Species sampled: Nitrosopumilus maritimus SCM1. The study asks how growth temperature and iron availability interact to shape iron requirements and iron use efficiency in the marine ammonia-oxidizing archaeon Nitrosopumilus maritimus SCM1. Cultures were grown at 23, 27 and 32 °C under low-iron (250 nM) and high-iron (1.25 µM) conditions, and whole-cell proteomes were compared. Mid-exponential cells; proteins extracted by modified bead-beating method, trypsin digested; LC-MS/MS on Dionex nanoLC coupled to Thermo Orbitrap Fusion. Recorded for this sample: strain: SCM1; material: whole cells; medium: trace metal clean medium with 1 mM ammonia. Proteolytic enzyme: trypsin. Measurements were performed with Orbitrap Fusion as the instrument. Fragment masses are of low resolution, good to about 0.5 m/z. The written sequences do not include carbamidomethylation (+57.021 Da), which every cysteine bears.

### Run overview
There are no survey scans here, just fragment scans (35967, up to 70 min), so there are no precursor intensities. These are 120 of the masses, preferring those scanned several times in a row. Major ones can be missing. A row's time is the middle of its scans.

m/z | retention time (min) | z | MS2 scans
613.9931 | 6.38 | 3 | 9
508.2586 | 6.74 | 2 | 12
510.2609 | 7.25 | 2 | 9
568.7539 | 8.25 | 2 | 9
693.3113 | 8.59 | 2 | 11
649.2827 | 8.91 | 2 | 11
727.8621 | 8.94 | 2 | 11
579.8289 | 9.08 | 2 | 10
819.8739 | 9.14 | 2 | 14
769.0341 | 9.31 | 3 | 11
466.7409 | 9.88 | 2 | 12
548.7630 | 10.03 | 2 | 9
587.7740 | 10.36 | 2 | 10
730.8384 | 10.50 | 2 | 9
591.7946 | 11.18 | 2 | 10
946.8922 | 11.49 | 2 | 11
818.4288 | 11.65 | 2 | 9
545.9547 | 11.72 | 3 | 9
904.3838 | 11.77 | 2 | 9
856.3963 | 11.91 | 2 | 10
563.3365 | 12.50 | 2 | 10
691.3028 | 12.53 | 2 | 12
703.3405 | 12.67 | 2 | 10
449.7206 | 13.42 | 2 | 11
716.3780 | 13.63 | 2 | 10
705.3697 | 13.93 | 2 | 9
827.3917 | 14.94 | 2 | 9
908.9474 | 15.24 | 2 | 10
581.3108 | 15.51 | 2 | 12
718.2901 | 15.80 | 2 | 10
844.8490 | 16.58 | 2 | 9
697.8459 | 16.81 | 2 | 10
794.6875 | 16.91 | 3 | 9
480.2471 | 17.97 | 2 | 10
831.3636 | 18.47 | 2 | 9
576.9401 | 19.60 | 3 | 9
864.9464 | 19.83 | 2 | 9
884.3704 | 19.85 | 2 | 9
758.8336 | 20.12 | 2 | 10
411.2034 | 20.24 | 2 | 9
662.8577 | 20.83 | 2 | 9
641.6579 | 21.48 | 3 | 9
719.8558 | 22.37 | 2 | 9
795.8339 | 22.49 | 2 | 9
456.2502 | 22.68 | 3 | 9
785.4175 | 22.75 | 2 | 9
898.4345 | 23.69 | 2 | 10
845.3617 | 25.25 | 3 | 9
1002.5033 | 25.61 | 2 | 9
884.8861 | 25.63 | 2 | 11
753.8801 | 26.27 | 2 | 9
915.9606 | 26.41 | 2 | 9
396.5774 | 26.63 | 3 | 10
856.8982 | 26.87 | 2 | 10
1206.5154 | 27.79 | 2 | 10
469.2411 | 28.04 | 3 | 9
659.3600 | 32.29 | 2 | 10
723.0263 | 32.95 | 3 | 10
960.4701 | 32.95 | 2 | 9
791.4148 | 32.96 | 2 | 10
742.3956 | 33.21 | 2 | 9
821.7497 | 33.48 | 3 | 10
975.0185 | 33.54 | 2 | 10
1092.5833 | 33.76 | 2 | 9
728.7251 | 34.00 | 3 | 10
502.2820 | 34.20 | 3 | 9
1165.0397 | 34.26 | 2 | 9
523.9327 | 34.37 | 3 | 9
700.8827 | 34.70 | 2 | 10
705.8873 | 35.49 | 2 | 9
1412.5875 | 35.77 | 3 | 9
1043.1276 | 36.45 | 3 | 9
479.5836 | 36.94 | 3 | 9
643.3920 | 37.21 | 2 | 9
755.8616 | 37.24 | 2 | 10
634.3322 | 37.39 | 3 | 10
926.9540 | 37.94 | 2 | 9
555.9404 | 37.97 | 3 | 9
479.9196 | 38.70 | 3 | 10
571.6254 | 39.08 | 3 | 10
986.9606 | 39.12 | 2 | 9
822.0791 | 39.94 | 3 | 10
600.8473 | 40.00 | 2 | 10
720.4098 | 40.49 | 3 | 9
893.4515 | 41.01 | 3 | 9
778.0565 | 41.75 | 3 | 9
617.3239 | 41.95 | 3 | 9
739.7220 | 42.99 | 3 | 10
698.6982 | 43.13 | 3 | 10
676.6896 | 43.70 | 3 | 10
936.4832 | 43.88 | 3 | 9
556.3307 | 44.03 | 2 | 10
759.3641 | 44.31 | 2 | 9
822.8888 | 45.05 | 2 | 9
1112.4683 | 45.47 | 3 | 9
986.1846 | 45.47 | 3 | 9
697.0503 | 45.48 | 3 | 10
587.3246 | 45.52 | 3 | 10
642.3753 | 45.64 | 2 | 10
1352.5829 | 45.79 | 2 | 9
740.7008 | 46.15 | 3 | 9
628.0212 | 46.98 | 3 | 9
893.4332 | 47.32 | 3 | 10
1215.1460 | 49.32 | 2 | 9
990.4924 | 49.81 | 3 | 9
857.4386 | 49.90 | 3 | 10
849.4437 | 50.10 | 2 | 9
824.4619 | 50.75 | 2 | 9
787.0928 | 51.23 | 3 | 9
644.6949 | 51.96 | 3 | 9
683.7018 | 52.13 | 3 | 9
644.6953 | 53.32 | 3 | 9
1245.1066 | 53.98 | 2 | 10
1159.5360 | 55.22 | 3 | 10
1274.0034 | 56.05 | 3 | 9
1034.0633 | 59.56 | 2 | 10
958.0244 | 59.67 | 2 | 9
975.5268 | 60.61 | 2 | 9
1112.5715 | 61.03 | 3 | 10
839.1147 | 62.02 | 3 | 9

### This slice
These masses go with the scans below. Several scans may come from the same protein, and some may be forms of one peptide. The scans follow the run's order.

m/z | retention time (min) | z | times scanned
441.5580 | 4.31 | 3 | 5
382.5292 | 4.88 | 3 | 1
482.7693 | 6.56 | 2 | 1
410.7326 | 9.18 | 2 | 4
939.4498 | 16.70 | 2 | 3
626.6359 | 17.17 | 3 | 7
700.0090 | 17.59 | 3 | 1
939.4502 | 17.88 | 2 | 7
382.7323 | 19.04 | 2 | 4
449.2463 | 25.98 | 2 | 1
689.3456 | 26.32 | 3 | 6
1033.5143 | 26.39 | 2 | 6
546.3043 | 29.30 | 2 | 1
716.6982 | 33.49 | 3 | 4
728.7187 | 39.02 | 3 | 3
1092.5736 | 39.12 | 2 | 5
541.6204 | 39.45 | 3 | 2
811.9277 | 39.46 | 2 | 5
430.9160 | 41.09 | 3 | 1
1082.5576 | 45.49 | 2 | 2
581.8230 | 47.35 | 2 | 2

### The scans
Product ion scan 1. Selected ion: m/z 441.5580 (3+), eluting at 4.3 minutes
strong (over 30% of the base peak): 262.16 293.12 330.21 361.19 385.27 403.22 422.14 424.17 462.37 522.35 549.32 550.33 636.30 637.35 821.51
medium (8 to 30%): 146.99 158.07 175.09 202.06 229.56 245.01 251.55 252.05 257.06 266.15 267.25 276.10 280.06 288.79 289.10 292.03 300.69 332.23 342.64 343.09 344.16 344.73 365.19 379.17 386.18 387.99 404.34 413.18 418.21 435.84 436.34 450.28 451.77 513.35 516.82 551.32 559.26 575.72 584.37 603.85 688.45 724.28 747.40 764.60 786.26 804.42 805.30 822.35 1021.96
Top candidate: HQHVGQSSTVSR
Posterior probability: 99%
Alternatives: none
From: Large ribosomal subunit protein uL2 (rpl2, A9A141)
Fragment ions: {"y1-NH3": 158.07, "y1": 175.09, "y2": 262.16, "b2": 266.15, "b6²⁺ or y3-NH3": 344.16, "y3": 361.19, "b7²⁺": 387.99, "b3": 403.22, "b3 13C": 404.34, "parent-H2O³⁺": 435.84, "y4": 462.37, "b10-H2O²⁺": 522.35, "y5": 549.32, "b5": 559.26, "y6": 636.30, "y7-NH3": 747.40, "y8-NH3": 804.42, "y8": 821.51, "y8 13C": 822.35}

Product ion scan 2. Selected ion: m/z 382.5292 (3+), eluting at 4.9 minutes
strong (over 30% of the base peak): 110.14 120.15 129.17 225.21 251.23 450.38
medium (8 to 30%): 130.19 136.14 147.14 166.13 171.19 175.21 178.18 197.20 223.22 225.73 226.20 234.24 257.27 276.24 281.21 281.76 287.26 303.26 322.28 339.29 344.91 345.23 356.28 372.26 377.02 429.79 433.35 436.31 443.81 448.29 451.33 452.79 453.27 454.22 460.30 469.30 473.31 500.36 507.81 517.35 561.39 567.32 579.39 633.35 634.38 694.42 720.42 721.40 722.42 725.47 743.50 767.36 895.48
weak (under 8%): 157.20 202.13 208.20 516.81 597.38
Top candidate: LHSNDEFRK
Posterior probability: 99%
Alternatives: none
From: Tetratricopeptide TPR_2 repeat protein (Nmar_1019, A9A3I3)
Fragment ions: {"Imm-H": 110.14, "Imm-F": 120.15, "y1-H2O": 129.17, "y1": 147.14, "a2": 223.22, "b2": 251.23, "y2": 303.26, "y3-NH3": 433.35, "y7²⁺": 448.29, "y3": 450.38, "b8²⁺": 500.36, "y8²⁺": 516.81, "b5": 567.32, "y4": 579.39, "y5": 694.42, "y7": 895.48}

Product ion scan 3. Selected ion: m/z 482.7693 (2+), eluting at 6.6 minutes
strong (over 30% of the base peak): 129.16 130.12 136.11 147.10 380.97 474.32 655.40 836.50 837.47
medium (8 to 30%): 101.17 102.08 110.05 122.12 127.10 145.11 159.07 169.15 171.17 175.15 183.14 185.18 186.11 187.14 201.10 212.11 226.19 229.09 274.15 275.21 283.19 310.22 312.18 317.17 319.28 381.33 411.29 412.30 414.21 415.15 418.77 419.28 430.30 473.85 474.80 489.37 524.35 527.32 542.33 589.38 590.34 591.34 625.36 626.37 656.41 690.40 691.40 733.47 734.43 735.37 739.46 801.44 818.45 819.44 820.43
Top candidate: KPNAMIYK
Posterior probability: 99%
Alternatives: none
From: Tetratricopeptide TPR_2 repeat protein (Nmar_1019, A9A3I3)
Fragment ions: {"a1": 101.17, "y1-H2O": 129.16, "Imm-Y": 136.11, "y1": 147.10, "b2": 226.19, "y2": 310.22, "a3": 312.18, "b4": 411.29, "y7²⁺": 418.77, "parent-H2O²⁺": 473.85, "b5-H2O": 524.35, "b5": 542.33, "y5": 625.36, "b6": 655.40, "b6 13C": 656.41, "y6": 739.46, "b7-NH3": 801.44, "b7": 818.45, "y7": 836.50, "y7 13C": 837.47}

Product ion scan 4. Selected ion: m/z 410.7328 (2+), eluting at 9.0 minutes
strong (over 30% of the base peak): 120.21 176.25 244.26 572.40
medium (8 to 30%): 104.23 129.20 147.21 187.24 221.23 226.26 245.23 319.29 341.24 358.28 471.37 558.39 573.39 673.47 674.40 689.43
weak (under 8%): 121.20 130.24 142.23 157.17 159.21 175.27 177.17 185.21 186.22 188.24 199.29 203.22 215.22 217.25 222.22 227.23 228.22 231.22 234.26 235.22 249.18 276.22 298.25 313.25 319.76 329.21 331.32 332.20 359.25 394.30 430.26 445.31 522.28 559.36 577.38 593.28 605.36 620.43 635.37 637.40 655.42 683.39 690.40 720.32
Top candidate: FTTLNPK
Posterior probability: 99%
Alternatives: none
From: Large ribosomal subunit protein uL2 (rpl2, A9A141)
Fragment ions: {"y1-H2O": 129.20, "y1": 147.21, "a2": 221.23, "y2-H2O": 226.26, "b2-H2O": 231.22, "y2": 244.26, "b2": 249.18, "y3-NH3": 341.24, "y3": 358.28, "y3 13C": 359.25, "b4-H2O": 445.31, "y4": 471.37, "y5": 572.40, "y5 13C": 573.39, "b5": 577.38, "y6-H2O": 655.42, "y6": 673.47}

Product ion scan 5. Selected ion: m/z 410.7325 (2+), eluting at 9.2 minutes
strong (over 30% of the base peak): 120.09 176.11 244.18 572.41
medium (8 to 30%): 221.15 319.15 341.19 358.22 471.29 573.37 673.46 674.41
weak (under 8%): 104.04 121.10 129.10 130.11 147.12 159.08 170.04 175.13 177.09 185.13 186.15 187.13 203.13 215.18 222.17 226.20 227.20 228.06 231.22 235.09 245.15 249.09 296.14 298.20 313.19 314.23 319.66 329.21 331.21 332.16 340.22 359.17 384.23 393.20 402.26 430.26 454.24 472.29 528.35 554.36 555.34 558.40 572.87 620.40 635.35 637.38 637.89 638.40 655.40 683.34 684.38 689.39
Same precursor as scan 4 and at about the same time. Recurring here: scan 4's b2, y1, y2, y3, y4, y5 and y6.
Top candidate: FTTLNPK
Posterior probability: 99%
Alternatives: none
From: Large ribosomal subunit protein uL2 (rpl2, A9A141)
Fragment ions: {"y1-H2O": 129.10, "y1": 147.12, "a2": 221.15, "y2-H2O": 226.20, "b2-H2O": 231.22, "y2": 244.18, "b2": 249.09, "b3-H2O": 332.16, "y3-NH3": 341.19, "y3": 358.22, "y3 13C": 359.17, "y4-NH3": 454.24, "y4": 471.29, "y4 13C": 472.29, "y5": 572.41, "y6-H2O": 655.40, "y6": 673.46, "b6": 674.41}

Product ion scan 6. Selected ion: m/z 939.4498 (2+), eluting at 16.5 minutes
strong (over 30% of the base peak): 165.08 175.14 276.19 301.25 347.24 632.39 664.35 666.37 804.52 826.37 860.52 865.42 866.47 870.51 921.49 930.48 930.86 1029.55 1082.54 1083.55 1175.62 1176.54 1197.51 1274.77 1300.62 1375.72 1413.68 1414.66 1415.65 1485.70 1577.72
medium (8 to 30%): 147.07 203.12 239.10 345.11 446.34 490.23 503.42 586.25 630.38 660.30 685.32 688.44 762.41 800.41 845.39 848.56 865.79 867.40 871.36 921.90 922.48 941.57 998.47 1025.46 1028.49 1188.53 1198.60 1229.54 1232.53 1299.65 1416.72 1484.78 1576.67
Top candidate: SAGTDATVFSHGDEGVTVK
Posterior probability: 99%
Alternatives: none
From: Large ribosomal subunit protein uL2 (rpl2, A9A141)
Fragment ions: {"y1": 147.07, "y3": 347.24, "y4": 446.34, "y5 or b6": 503.42, "b7-H2O": 586.25, "y6": 632.39, "b8-H2O": 685.32, "y13²⁺ or b14²⁺": 688.44, "y8": 804.52, "y17²⁺": 860.52, "b18²⁺": 866.47, "parent-H2O²⁺": 930.86, "y9": 941.57, "y10": 1028.49, "y11": 1175.62, "y11 13C": 1176.54, "y12": 1274.77, "y13": 1375.72, "b15-H2O": 1414.66, "b15-H2O 13C": 1415.65}

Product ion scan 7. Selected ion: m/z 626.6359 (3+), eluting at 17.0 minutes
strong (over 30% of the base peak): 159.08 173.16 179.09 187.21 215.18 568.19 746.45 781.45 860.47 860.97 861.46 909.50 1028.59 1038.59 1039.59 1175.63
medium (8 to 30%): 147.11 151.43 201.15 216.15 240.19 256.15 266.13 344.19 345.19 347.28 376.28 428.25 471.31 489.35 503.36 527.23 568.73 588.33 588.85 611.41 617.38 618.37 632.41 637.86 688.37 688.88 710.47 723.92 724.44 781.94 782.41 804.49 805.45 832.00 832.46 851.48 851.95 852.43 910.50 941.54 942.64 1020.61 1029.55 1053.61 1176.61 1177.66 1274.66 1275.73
Same neutral mass as scan 6, in a different charge state and at about the same time. Shared peaks include that scan's y3, y6, y8, y9, y10, y11, y12 and y17²⁺.
Top candidate: SAGTDATVFSHGDEGVTVK
Posterior probability: 99%
Alternatives: none
From: Large ribosomal subunit protein uL2 (rpl2, A9A141)
Fragment ions: {"y1": 147.11, "b2": 159.08, "y3": 347.28, "y4-H2O": 428.25, "y9²⁺": 471.31, "y5 or b6": 503.36, "y11²⁺": 588.33, "y6": 632.41, "y12²⁺": 637.86, "b14²⁺ or y13²⁺": 688.37, "y14²⁺": 723.92, "y15²⁺": 781.45, "y8": 804.49, "y8 13C": 805.45, "y16²⁺": 832.00, "y17²⁺": 860.47, "y9": 941.54, "y10": 1028.59, "y10 13C": 1029.55, "y11": 1175.63, "y11 13C": 1176.61, "y12": 1274.66, "y12 13C": 1275.73}

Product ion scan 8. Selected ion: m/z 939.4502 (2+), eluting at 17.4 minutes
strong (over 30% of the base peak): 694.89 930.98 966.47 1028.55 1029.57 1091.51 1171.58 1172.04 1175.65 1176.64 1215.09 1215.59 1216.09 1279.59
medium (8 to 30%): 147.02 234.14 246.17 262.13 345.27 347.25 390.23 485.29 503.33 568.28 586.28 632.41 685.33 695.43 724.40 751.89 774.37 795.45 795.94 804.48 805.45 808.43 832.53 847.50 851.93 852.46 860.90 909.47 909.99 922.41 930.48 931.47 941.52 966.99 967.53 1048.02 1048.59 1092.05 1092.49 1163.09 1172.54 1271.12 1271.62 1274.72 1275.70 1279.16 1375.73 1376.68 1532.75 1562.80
Same neutral mass as scan 7, in a different charge state and at about the same time. The peaks in common include that scan's y1, y3, y6, y8, y9, y10, y11 and y12.
Top candidate: SAGTDATVFSHGDEGVTVK
Posterior probability: 99%
Alternatives: none
From: Large ribosomal subunit protein uL2 (rpl2, A9A141)
Fragment ions: {"y1": 147.02, "y2": 246.17, "y3": 347.25, "b6-H2O": 485.29, "y5 or b6": 503.33, "b7-H2O": 586.28, "y6": 632.41, "b8-H2O": 685.33, "y8": 804.48, "a10": 909.47, "parent-H2O²⁺": 930.48, "y9": 941.52, "y10": 1028.55, "y11": 1175.65, "y11 13C": 1176.64, "y12": 1274.72, "y12 13C": 1275.70, "y13 or b14": 1375.73}

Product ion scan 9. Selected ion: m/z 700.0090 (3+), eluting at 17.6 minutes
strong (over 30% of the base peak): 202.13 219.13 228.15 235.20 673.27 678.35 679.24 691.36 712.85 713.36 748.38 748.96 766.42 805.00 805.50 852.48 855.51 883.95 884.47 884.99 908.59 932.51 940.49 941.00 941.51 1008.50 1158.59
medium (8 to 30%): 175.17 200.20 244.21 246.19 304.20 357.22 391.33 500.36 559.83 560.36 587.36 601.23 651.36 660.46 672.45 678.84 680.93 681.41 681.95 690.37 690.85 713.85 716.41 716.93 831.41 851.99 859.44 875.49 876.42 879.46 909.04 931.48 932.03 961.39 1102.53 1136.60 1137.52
Top candidate: AM(ox)IGTLAGGGASERPFM(ox)SAGGK
Posterior probability: 90%
Alternatives: none
From: Large ribosomal subunit protein uL2 (rpl2, A9A141)
Fragment ions: {"b2": 219.13, "y3-NH3": 244.21, "a3": 304.20, "y15²⁺": 712.85, "y7": 713.36, "y16²⁺": 748.38, "y17²⁺": 805.00, "b17-H2O²⁺": 831.41, "y18²⁺": 855.51, "y19²⁺ or b18²⁺": 883.95, "y20²⁺": 940.49}

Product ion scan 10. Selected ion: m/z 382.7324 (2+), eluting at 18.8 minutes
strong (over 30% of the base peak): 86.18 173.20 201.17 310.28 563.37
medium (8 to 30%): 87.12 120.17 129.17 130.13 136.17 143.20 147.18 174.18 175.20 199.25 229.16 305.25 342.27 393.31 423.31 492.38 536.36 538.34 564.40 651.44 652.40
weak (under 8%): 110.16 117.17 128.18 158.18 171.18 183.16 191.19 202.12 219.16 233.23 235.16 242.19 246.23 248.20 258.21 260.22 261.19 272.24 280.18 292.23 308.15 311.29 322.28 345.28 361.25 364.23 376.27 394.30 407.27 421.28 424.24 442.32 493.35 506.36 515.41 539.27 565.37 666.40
Top candidate: no peptide assigned

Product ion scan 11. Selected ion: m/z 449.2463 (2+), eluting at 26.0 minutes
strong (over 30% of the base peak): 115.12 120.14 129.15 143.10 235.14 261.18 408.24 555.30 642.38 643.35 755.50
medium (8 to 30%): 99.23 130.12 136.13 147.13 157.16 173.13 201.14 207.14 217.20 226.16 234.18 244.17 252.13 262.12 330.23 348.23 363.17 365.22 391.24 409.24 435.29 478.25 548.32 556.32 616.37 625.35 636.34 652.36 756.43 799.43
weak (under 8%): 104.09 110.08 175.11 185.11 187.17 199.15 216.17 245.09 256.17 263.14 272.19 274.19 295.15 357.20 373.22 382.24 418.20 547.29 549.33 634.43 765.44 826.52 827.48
Top candidate: AAISFFNK
Posterior probability: 99%
Alternatives: none
From: Tetratricopeptide TPR_2 repeat protein (Nmar_1019, A9A3I3)
Fragment ions: {"a2": 115.12, "Imm-F": 120.14, "y1-H2O": 129.15, "b2": 143.10, "y1": 147.13, "y2-NH3": 244.17, "b3": 256.17, "y2": 261.18, "y3-NH3": 391.24, "y3": 408.24, "y3 13C": 409.24, "y4": 555.30, "y4 13C": 556.32, "y5-NH3": 625.35, "y5": 642.38, "y5 13C": 643.35, "y6": 755.50, "y6 13C": 756.43, "y7": 826.52, "y7 13C": 827.48}

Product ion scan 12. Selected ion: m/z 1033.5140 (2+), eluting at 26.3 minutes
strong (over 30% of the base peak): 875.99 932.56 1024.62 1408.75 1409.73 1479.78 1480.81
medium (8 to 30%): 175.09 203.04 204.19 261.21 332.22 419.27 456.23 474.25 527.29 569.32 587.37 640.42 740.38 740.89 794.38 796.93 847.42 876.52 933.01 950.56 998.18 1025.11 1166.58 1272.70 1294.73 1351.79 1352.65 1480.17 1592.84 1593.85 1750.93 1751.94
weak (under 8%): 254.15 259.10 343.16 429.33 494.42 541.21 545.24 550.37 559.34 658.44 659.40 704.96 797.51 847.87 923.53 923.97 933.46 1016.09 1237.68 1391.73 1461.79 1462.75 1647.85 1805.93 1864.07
Top candidate: AMIGTLAGGGASERPFMSAGGK
Posterior probability: 99%
Alternatives: none
From: Large ribosomal subunit protein uL2 (rpl2, A9A141)
Fragment ions: {"a2": 175.09, "b2": 203.04, "y2": 204.19, "y3": 261.21, "y4": 332.22, "y5": 419.27, "b5-H2O": 456.23, "b5": 474.25, "y6": 550.37, "a6": 559.34, "b6-H2O": 569.32, "b6": 587.37, "b7-H2O": 640.42, "b7": 658.44, "y15²⁺": 704.96, "y16²⁺": 740.38, "y8": 794.38, "y17²⁺": 796.93, "y18²⁺": 847.42, "y19²⁺": 875.99, "y20²⁺ or y9-H2O": 932.56, "y9": 950.56, "y21²⁺": 998.18, "parent-H2O²⁺": 1024.62, "y11": 1166.58, "y12": 1237.68, "b14": 1272.70, "y13": 1294.73, "y14 or b15-H2O": 1351.79, "y15-NH3": 1391.73, "y15": 1408.75, "y15 13C": 1409.73, "y16-H2O": 1461.79, "y16-NH3": 1462.75, "y16": 1479.78, "y17": 1592.84, "y17 13C": 1593.85, "b17": 1647.85, "y19": 1750.93, "y19 13C": 1751.94, "b19": 1805.93, "y20": 1864.07}

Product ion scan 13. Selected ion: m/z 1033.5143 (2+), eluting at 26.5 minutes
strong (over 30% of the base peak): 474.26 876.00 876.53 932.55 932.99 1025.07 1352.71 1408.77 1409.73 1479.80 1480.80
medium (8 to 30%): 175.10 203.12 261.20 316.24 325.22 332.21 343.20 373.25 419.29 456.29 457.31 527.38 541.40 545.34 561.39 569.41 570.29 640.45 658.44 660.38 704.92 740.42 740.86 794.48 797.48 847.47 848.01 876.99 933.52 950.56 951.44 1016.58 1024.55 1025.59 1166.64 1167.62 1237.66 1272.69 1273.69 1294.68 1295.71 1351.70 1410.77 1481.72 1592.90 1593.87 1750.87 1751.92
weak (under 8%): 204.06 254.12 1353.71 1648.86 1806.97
The same precursor as scan 12 and at about the same time. The peaks in common include scan 12's y15, y15²⁺, y16, y16²⁺, y17, y18²⁺, y19 and y19²⁺.
Top candidate: AMIGTLAGGGASERPFMSAGGK
Posterior probability: 99%
Alternatives: none
From: Large ribosomal subunit protein uL2 (rpl2, A9A141)
Fragment ions: {"a2": 175.10, "b2": 203.12, "y3": 261.20, "b3": 316.24, "y4": 332.21, "b4": 373.25, "y5": 419.29, "b5-H2O": 456.29, "b5-H2O 13C": 457.31, "b5": 474.26, "b6-H2O": 569.41, "b6-H2O 13C": 570.29, "b7-H2O": 640.45, "b7": 658.44, "y15²⁺": 704.92, "y16²⁺": 740.42, "y8": 794.48, "y18²⁺": 847.47, "y19²⁺": 876.00, "y20²⁺ or y9-H2O": 932.55, "y9": 950.56, "y9 13C": 951.44, "parent-H2O²⁺": 1024.55, "y11": 1166.64, "y11 13C": 1167.62, "y12": 1237.66, "b14": 1272.69, "b14 13C": 1273.69, "y13": 1294.68, "y13 13C": 1295.71, "y14": 1351.70, "b15-NH3": 1352.71, "b15-NH3 13C": 1353.71, "y15": 1408.77, "y15 13C": 1409.73, "y16": 1479.80, "y16 13C": 1480.80, "y17": 1592.90, "y17 13C": 1593.87, "y19": 1750.87}

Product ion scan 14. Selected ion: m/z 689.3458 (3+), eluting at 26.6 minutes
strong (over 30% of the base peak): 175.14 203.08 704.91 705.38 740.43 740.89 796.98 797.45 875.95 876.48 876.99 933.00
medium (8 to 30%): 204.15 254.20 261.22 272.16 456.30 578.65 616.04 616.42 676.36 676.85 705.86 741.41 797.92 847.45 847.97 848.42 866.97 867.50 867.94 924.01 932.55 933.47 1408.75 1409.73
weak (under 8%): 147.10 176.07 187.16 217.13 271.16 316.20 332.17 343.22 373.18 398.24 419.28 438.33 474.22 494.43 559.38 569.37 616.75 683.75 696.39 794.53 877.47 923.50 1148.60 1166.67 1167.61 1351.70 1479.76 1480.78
Same neutral mass as scan 13, at another charge and at about the same time. Shared peaks include scan 13's y8, y11, y15, y15²⁺, y16, y16²⁺, y18²⁺ and y19²⁺.
Top candidate: AMIGTLAGGGASERPFMSAGGK
Posterior probability: 99%
Alternatives: none
From: Large ribosomal subunit protein uL2 (rpl2, A9A141)
Fragment ions: {"y1": 147.10, "a2": 175.14, "b2": 203.08, "y3": 261.22, "b3": 316.20, "y4": 332.17, "b4": 373.18, "y5": 419.28, "b5-H2O": 456.30, "b5": 474.22, "b12²⁺": 494.43, "b6-H2O": 569.37, "y14²⁺ or b15-H2O²⁺": 676.36, "y15²⁺": 704.91, "y16²⁺": 740.43, "y8": 794.53, "y17²⁺": 796.98, "y18²⁺": 847.45, "y19-H2O²⁺": 866.97, "y19²⁺": 875.95, "y11-H2O": 1148.60, "y11": 1166.67, "y15": 1408.75, "y16": 1479.76, "y16 13C": 1480.78}

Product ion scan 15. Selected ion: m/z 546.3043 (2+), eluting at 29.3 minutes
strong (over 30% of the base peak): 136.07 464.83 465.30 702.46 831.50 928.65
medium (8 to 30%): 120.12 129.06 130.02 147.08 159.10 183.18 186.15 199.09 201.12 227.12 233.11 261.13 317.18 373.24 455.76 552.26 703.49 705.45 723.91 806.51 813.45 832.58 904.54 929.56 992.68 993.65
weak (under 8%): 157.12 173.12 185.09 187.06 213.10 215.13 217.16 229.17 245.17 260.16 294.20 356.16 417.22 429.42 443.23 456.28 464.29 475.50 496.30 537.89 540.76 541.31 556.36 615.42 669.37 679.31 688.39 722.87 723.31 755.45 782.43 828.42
Top candidate: YPESLELLK
Posterior probability: 99%
Alternatives: none
From: Tetratricopeptide TPR_2 repeat protein (Nmar_1019, A9A3I3)
Fragment ions: {"y1-H2O": 129.06, "y1": 147.08, "a2": 233.11, "y2": 260.16, "b2": 261.13, "y3": 373.24, "y8-H2O²⁺": 455.76, "y8²⁺": 464.83, "y5": 615.42, "y6": 702.46, "y6 13C": 703.49, "y7-H2O": 813.45, "y7": 831.50, "y7 13C": 832.58, "y8": 928.65, "y8 13C": 929.56}

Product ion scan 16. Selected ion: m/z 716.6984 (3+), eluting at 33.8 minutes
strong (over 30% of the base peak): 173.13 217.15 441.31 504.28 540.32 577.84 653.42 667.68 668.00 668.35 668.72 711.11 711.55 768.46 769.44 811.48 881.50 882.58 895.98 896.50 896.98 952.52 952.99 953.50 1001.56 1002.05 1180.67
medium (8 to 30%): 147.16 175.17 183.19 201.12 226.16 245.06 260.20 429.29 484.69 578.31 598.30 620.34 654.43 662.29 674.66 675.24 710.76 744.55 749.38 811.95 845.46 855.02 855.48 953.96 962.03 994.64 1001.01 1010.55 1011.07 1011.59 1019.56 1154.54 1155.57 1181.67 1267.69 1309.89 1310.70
Top candidate: FPLSEQHEGEIIDLVHER
Posterior probability: 99%
Alternatives: none
From: Large ribosomal subunit protein uL2 (rpl2, A9A141)
Fragment ions: {"y1": 175.17, "a2": 217.15, "b2": 245.06, "y3": 441.31, "b8²⁺": 484.69, "b9-H2O²⁺": 504.28, "y4": 540.32, "b10²⁺": 577.84, "y5": 653.42, "y5 13C": 654.43, "y17³⁺": 668.00, "parent-H2O³⁺": 711.11, "y6": 768.46, "y6 13C": 769.44, "b15-H2O²⁺": 845.46, "y7": 881.50, "y7 13C": 882.58, "y15²⁺": 895.98, "y16²⁺": 952.52, "y8": 994.64, "y17²⁺": 1001.01, "b10": 1154.54, "b10 13C": 1155.57, "y10": 1180.67, "y10 13C": 1181.67, "b11": 1267.69}

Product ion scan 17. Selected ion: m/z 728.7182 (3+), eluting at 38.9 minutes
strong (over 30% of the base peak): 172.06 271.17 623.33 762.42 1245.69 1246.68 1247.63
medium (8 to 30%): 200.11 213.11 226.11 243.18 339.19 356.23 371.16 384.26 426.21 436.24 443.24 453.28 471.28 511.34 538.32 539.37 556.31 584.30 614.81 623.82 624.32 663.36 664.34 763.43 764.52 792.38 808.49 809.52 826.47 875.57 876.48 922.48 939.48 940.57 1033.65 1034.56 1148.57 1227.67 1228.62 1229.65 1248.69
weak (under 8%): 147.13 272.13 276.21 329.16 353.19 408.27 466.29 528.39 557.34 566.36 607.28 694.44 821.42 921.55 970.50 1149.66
Top candidate: GNVISIQNIPDGTIVCNIEK
Posterior probability: 99%
Alternatives: none
From: Large ribosomal subunit protein uL2 (rpl2, A9A141)
Fragment ions: {"y1": 147.13, "b2": 172.06, "a3": 243.18, "b3": 271.17, "y2": 276.21, "a4": 356.23, "y3-H2O": 371.16, "b4": 384.26, "b5-H2O": 453.28, "b5": 471.28, "b6": 584.30, "y11²⁺": 623.33, "y5": 663.36, "y5 13C": 664.34, "b7-H2O": 694.44, "y6": 762.42, "y6 13C": 763.43, "b8-H2O": 808.49, "b8-NH3": 809.52, "b8": 826.47, "y7": 875.57, "y7 13C": 876.48, "b9-H2O": 921.55, "b9-NH3": 922.48, "b9": 939.48, "b9 13C": 940.57, "y9": 1033.65, "y9 13C": 1034.56, "y10": 1148.57, "y10 13C": 1149.66, "y11-H2O": 1227.67, "y11-H2O 13C": 1228.62, "y11": 1245.69, "y11 13C": 1246.68}

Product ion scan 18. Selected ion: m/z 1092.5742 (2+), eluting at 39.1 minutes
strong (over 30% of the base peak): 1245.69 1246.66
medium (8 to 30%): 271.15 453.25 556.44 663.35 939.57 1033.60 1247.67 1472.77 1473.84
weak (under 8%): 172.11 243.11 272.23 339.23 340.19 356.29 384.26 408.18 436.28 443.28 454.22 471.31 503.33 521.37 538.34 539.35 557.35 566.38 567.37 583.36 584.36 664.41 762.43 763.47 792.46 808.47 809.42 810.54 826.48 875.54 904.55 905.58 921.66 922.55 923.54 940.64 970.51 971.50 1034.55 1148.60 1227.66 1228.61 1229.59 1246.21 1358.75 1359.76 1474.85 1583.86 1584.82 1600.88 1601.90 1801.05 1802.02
The same neutral mass as scan 17, at another charge and at about the same time. Recurring here: that scan's b8, b9, y5, y6, y7, y9, y10 and y11.
Top candidate: GNVISIQNIPDGTIVCNIEK
Posterior probability: 99%
Alternatives: none
From: Large ribosomal subunit protein uL2 (rpl2, A9A141)
Fragment ions: {"b2": 172.11, "a3": 243.11, "b3": 271.15, "a4": 356.29, "b4": 384.26, "a5": 443.28, "b5-H2O": 453.25, "b5": 471.31, "y4": 503.33, "a6": 556.44, "b6-H2O": 566.38, "b6": 584.36, "y5": 663.35, "y5 13C": 664.41, "y6": 762.43, "y6 13C": 763.47, "b8-H2O": 808.47, "b8-NH3": 809.42, "b8-NH3 13C": 810.54, "b8": 826.48, "y7": 875.54, "b9-H2O": 921.66, "b9-NH3": 922.55, "b9-NH3 13C": 923.54, "b9": 939.57, "b9 13C": 940.64, "y9": 1033.60, "y9 13C": 1034.55, "y10": 1148.60, "y11-H2O": 1227.66, "y11-NH3": 1228.61, "y11-NH3 13C": 1229.59, "y11": 1245.69, "y12": 1358.75, "y12 13C": 1359.76, "y13": 1472.77, "y13 13C": 1473.84, "y14-NH3": 1583.86, "y14-NH3 13C": 1584.82, "y14": 1600.88, "y16": 1801.05}

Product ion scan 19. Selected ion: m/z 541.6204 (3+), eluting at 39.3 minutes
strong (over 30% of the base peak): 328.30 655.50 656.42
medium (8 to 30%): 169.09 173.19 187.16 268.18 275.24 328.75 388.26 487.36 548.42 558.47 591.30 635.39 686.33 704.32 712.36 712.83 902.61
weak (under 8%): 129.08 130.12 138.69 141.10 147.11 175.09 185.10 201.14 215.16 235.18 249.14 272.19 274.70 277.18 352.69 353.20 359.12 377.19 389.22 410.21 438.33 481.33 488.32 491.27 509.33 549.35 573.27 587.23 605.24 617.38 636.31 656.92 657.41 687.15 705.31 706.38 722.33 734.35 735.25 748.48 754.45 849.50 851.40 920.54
Top candidate: FEDGSVSFVPAVLGAK
Posterior probability: 99%
Alternatives: none
From: Large ribosomal subunit protein uL2 (rpl2, A9A141)
Fragment ions: {"y1": 147.11, "a2": 249.14, "y3": 275.24, "b2": 277.18, "y7²⁺": 328.30, "y4": 388.26, "y5": 487.36, "y5 13C": 488.32, "y6": 558.47, "b6-H2O": 617.38, "b6": 635.39, "b6 13C": 636.31, "y7": 655.50, "y7 13C": 656.42, "b7-H2O": 704.32, "b7-H2O 13C": 705.31, "b7": 722.33, "y8": 754.45}

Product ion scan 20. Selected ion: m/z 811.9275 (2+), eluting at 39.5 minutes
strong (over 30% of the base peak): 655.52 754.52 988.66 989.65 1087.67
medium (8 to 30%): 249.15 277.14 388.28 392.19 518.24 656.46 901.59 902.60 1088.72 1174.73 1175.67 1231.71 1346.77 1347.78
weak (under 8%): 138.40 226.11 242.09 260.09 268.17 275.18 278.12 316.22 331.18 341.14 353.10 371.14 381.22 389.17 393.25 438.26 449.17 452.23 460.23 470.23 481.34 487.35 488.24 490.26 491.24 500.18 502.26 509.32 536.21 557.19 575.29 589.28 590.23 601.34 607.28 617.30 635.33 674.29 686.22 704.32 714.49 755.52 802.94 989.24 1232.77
The same neutral mass as scan 19, in a different charge state and at about the same time. The peaks in common include that scan's b2, b6, y3, y4, y5, y7 and y8.
Top candidate: FEDGSVSFVPAVLGAK
Posterior probability: 99%
Alternatives: none
From: Large ribosomal subunit protein uL2 (rpl2, A9A141)
Fragment ions: {"a2": 249.15, "y3": 275.18, "b2": 277.14, "y4": 388.28, "y4 13C": 389.17, "b3": 392.19, "b3 13C": 393.25, "b4": 449.17, "y5-NH3": 470.23, "y5": 487.35, "b5-H2O": 518.24, "b5": 536.21, "a6": 607.28, "b6-H2O": 617.30, "b6": 635.33, "y7": 655.52, "y7 13C": 656.46, "b7-H2O": 704.32, "y8": 754.52, "y8 13C": 755.52, "parent-H2O²⁺": 802.94, "y9": 901.59, "y9 13C": 902.60, "y10": 988.66, "y11": 1087.67, "y11 13C": 1088.72, "y12": 1174.73, "y12 13C": 1175.67, "y13": 1231.71, "y13 13C": 1232.77, "y14": 1346.77, "y14 13C": 1347.78}

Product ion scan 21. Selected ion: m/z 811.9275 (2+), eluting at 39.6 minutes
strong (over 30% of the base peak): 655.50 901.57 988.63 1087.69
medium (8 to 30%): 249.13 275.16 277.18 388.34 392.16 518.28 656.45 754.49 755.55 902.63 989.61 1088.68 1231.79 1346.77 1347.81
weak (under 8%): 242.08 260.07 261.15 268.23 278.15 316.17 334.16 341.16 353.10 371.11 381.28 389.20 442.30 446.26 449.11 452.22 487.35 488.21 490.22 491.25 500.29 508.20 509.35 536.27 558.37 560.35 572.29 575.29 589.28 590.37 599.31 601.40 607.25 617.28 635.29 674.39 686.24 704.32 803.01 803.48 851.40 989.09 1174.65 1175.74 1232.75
Same precursor as scan 20 and at about the same time. Recurring here: scan 20's y7, y8, y9, y10, y11, y12, y13 and y14.
Top candidate: FEDGSVSFVPAVLGAK
Posterior probability: 99%
Alternatives: none
From: Large ribosomal subunit protein uL2 (rpl2, A9A141)
Fragment ions: {"a2": 249.13, "y3": 275.16, "b2": 277.18, "y4": 388.34, "y4 13C": 389.20, "b3": 392.16, "b4": 449.11, "y5": 487.35, "a5": 508.20, "b5-H2O": 518.28, "b5": 536.27, "y6": 558.37, "b6-H2O": 617.28, "b6": 635.29, "y7": 655.50, "y7 13C": 656.45, "b7-H2O": 704.32, "y8": 754.49, "y8 13C": 755.55, "parent-H2O²⁺": 803.01, "b8-H2O": 851.40, "y9": 901.57, "y9 13C": 902.63, "y10": 988.63, "y11": 1087.69, "y11 13C": 1088.68, "y12": 1174.65, "y12 13C": 1175.74, "y13": 1231.79, "y13 13C": 1232.75, "y14": 1346.77, "y14 13C": 1347.81}

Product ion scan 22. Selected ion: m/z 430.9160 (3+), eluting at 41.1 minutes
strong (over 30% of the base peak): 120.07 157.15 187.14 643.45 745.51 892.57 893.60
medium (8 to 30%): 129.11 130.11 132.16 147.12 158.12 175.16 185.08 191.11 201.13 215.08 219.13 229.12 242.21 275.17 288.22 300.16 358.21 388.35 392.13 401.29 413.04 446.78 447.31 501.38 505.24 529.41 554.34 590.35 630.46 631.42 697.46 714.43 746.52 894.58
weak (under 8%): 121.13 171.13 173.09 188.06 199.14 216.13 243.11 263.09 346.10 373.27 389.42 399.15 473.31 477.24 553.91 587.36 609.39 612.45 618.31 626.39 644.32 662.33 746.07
Top candidate: ALDVFDELLKK
Posterior probability: 99%
Alternatives: none
From: Tetratricopeptide TPR_2 repeat protein (Nmar_1019, A9A3I3)
Fragment ions: {"Imm-F": 120.07, "y1-H2O": 129.11, "y1": 147.12, "a2": 157.15, "b2": 185.08, "y2": 275.17, "b3": 300.16, "y6²⁺": 373.27, "y3": 388.35, "b4": 399.15, "y7²⁺": 446.78, "y4": 501.38, "y9²⁺": 553.91, "y5-H2O": 612.45, "y5": 630.46, "y6": 745.51, "y7": 892.57, "y7 13C": 893.60}

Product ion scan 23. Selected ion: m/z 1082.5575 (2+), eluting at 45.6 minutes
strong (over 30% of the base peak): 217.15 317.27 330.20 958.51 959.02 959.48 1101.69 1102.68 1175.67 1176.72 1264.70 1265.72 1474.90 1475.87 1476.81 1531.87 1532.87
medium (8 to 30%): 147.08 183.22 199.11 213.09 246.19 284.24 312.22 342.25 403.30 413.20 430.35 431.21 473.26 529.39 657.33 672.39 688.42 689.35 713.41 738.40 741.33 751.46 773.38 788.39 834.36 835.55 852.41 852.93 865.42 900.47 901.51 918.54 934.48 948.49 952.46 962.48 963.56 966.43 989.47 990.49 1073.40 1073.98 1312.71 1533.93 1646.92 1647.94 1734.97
Top candidate: SELTSDGPIYSNLEEVIAVK
Posterior probability: 99%
Alternatives: none
From: RNA 2',3'-cyclic phosphodiesterase (Nmar_1781, A9A3X7)
Fragment ions: {"y1": 147.08, "b2-H2O": 199.11, "b2": 217.15, "y2": 246.19, "b3-H2O": 312.22, "y3": 317.27, "b3": 330.20, "a4": 403.30, "b4-H2O": 413.20, "y4": 430.35, "b4": 431.21, "y5": 529.39, "b7-H2O": 672.39, "b9": 900.47, "parent-H2O²⁺": 1073.40, "y10": 1101.69, "y10 13C": 1102.68, "y11": 1264.70, "y11 13C": 1265.72, "y13": 1474.90, "y14": 1531.87, "y15": 1646.92, "b16": 1734.97}

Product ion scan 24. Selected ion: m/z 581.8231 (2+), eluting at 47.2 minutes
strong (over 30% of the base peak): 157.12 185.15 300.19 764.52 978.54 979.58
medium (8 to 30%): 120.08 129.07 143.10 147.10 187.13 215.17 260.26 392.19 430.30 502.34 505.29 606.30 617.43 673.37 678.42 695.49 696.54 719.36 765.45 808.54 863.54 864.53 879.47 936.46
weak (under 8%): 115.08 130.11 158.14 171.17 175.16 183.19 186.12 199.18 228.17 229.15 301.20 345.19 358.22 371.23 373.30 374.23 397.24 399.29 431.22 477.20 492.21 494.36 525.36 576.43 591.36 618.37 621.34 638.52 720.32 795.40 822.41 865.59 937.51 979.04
Relative to scan 22, this peptide measures about 128.09 Da lighter. Shared peaks include that scan's b2, b3, b4 and y1. Moved by the same mass: scan 22's y3 to 260.26 (y2 here), y4 to 373.30 (y3 here), y5 to 502.34 (y4 here), y6 to 617.43 (y5 here), y7 to 764.52 (y6 here).
Top candidate: ALDVFDELLK
Posterior probability: 99%
Alternatives: none
From: Tetratricopeptide TPR_2 repeat protein (Nmar_1019, A9A3I3)
Fragment ions: {"Imm-F": 120.08, "y1-H2O": 129.07, "y1": 147.10, "a2": 157.12, "b2": 185.15, "y2": 260.26, "b3": 300.19, "a4": 371.23, "y3": 373.30, "b4": 399.29, "y4": 502.34, "y5": 617.43, "y5 13C": 618.37, "y6": 764.52, "y6 13C": 765.45, "y7": 863.54, "y7 13C": 864.53, "y8": 978.54}

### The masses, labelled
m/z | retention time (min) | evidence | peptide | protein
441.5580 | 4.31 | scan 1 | HQHVGQSSTVSR | rpl2
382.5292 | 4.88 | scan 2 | LHSNDEFRK | Tetratricopeptide TPR_2 repeat protein (A9A3I3)
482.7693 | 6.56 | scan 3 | KPNAMIYK | Tetratricopeptide TPR_2 repeat protein (A9A3I3)
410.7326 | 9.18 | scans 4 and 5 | FTTLNPK | rpl2
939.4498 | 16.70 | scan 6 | SAGTDATVFSHGDEGVTVK | rpl2
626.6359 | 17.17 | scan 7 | SAGTDATVFSHGDEGVTVK | rpl2
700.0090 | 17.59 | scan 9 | AM(ox)IGTLAGGGASERPFM(ox)SAGGK | rpl2
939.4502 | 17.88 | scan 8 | SAGTDATVFSHGDEGVTVK | rpl2
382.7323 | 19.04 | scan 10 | no label | -
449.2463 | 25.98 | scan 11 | AAISFFNK | Tetratricopeptide TPR_2 repeat protein (A9A3I3)
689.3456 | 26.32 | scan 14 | AMIGTLAGGGASERPFMSAGGK | rpl2
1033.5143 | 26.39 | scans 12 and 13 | AMIGTLAGGGASERPFMSAGGK | rpl2
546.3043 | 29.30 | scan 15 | YPESLELLK | Tetratricopeptide TPR_2 repeat protein (A9A3I3)
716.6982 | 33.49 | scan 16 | FPLSEQHEGEIIDLVHER | rpl2
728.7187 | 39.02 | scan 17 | GNVISIQNIPDGTIVCNIEK | rpl2
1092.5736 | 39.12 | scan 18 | GNVISIQNIPDGTIVCNIEK | rpl2
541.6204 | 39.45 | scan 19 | FEDGSVSFVPAVLGAK | rpl2
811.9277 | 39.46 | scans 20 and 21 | FEDGSVSFVPAVLGAK | rpl2
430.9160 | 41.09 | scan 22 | ALDVFDELLKK | Tetratricopeptide TPR_2 repeat protein (A9A3I3)
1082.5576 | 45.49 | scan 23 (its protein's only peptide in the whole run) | SELTSDGPIYSNLEEVIAVK | RNA 2',3'-cyclic phosphodiesterase (A9A3X7) (rests on one peptide)
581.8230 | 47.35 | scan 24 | ALDVFDELLK | Tetratricopeptide TPR_2 repeat protein (A9A3I3)

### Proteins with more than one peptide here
- Scans 1, 4, 5, 6, 7, 8, 9, 12, 13, 14, 16, 17, 18, 19, 20 and 21: 7 peptides of Large ribosomal subunit protein uL2 (rpl2, A9A141). These scans cover residues 34-51, 62-77, 93-112, 123-141, 147-153, 156-177 and 208-219 of its 244 residues.
- Scans 2, 3, 11, 15, 22 and 24: 6 peptides of Tetratricopeptide TPR_2 repeat protein (Nmar_1019, A9A3I3). These scans cover residues 28-35, 145-152, 199-209, 230-238 and 261-269 of its 273 residues.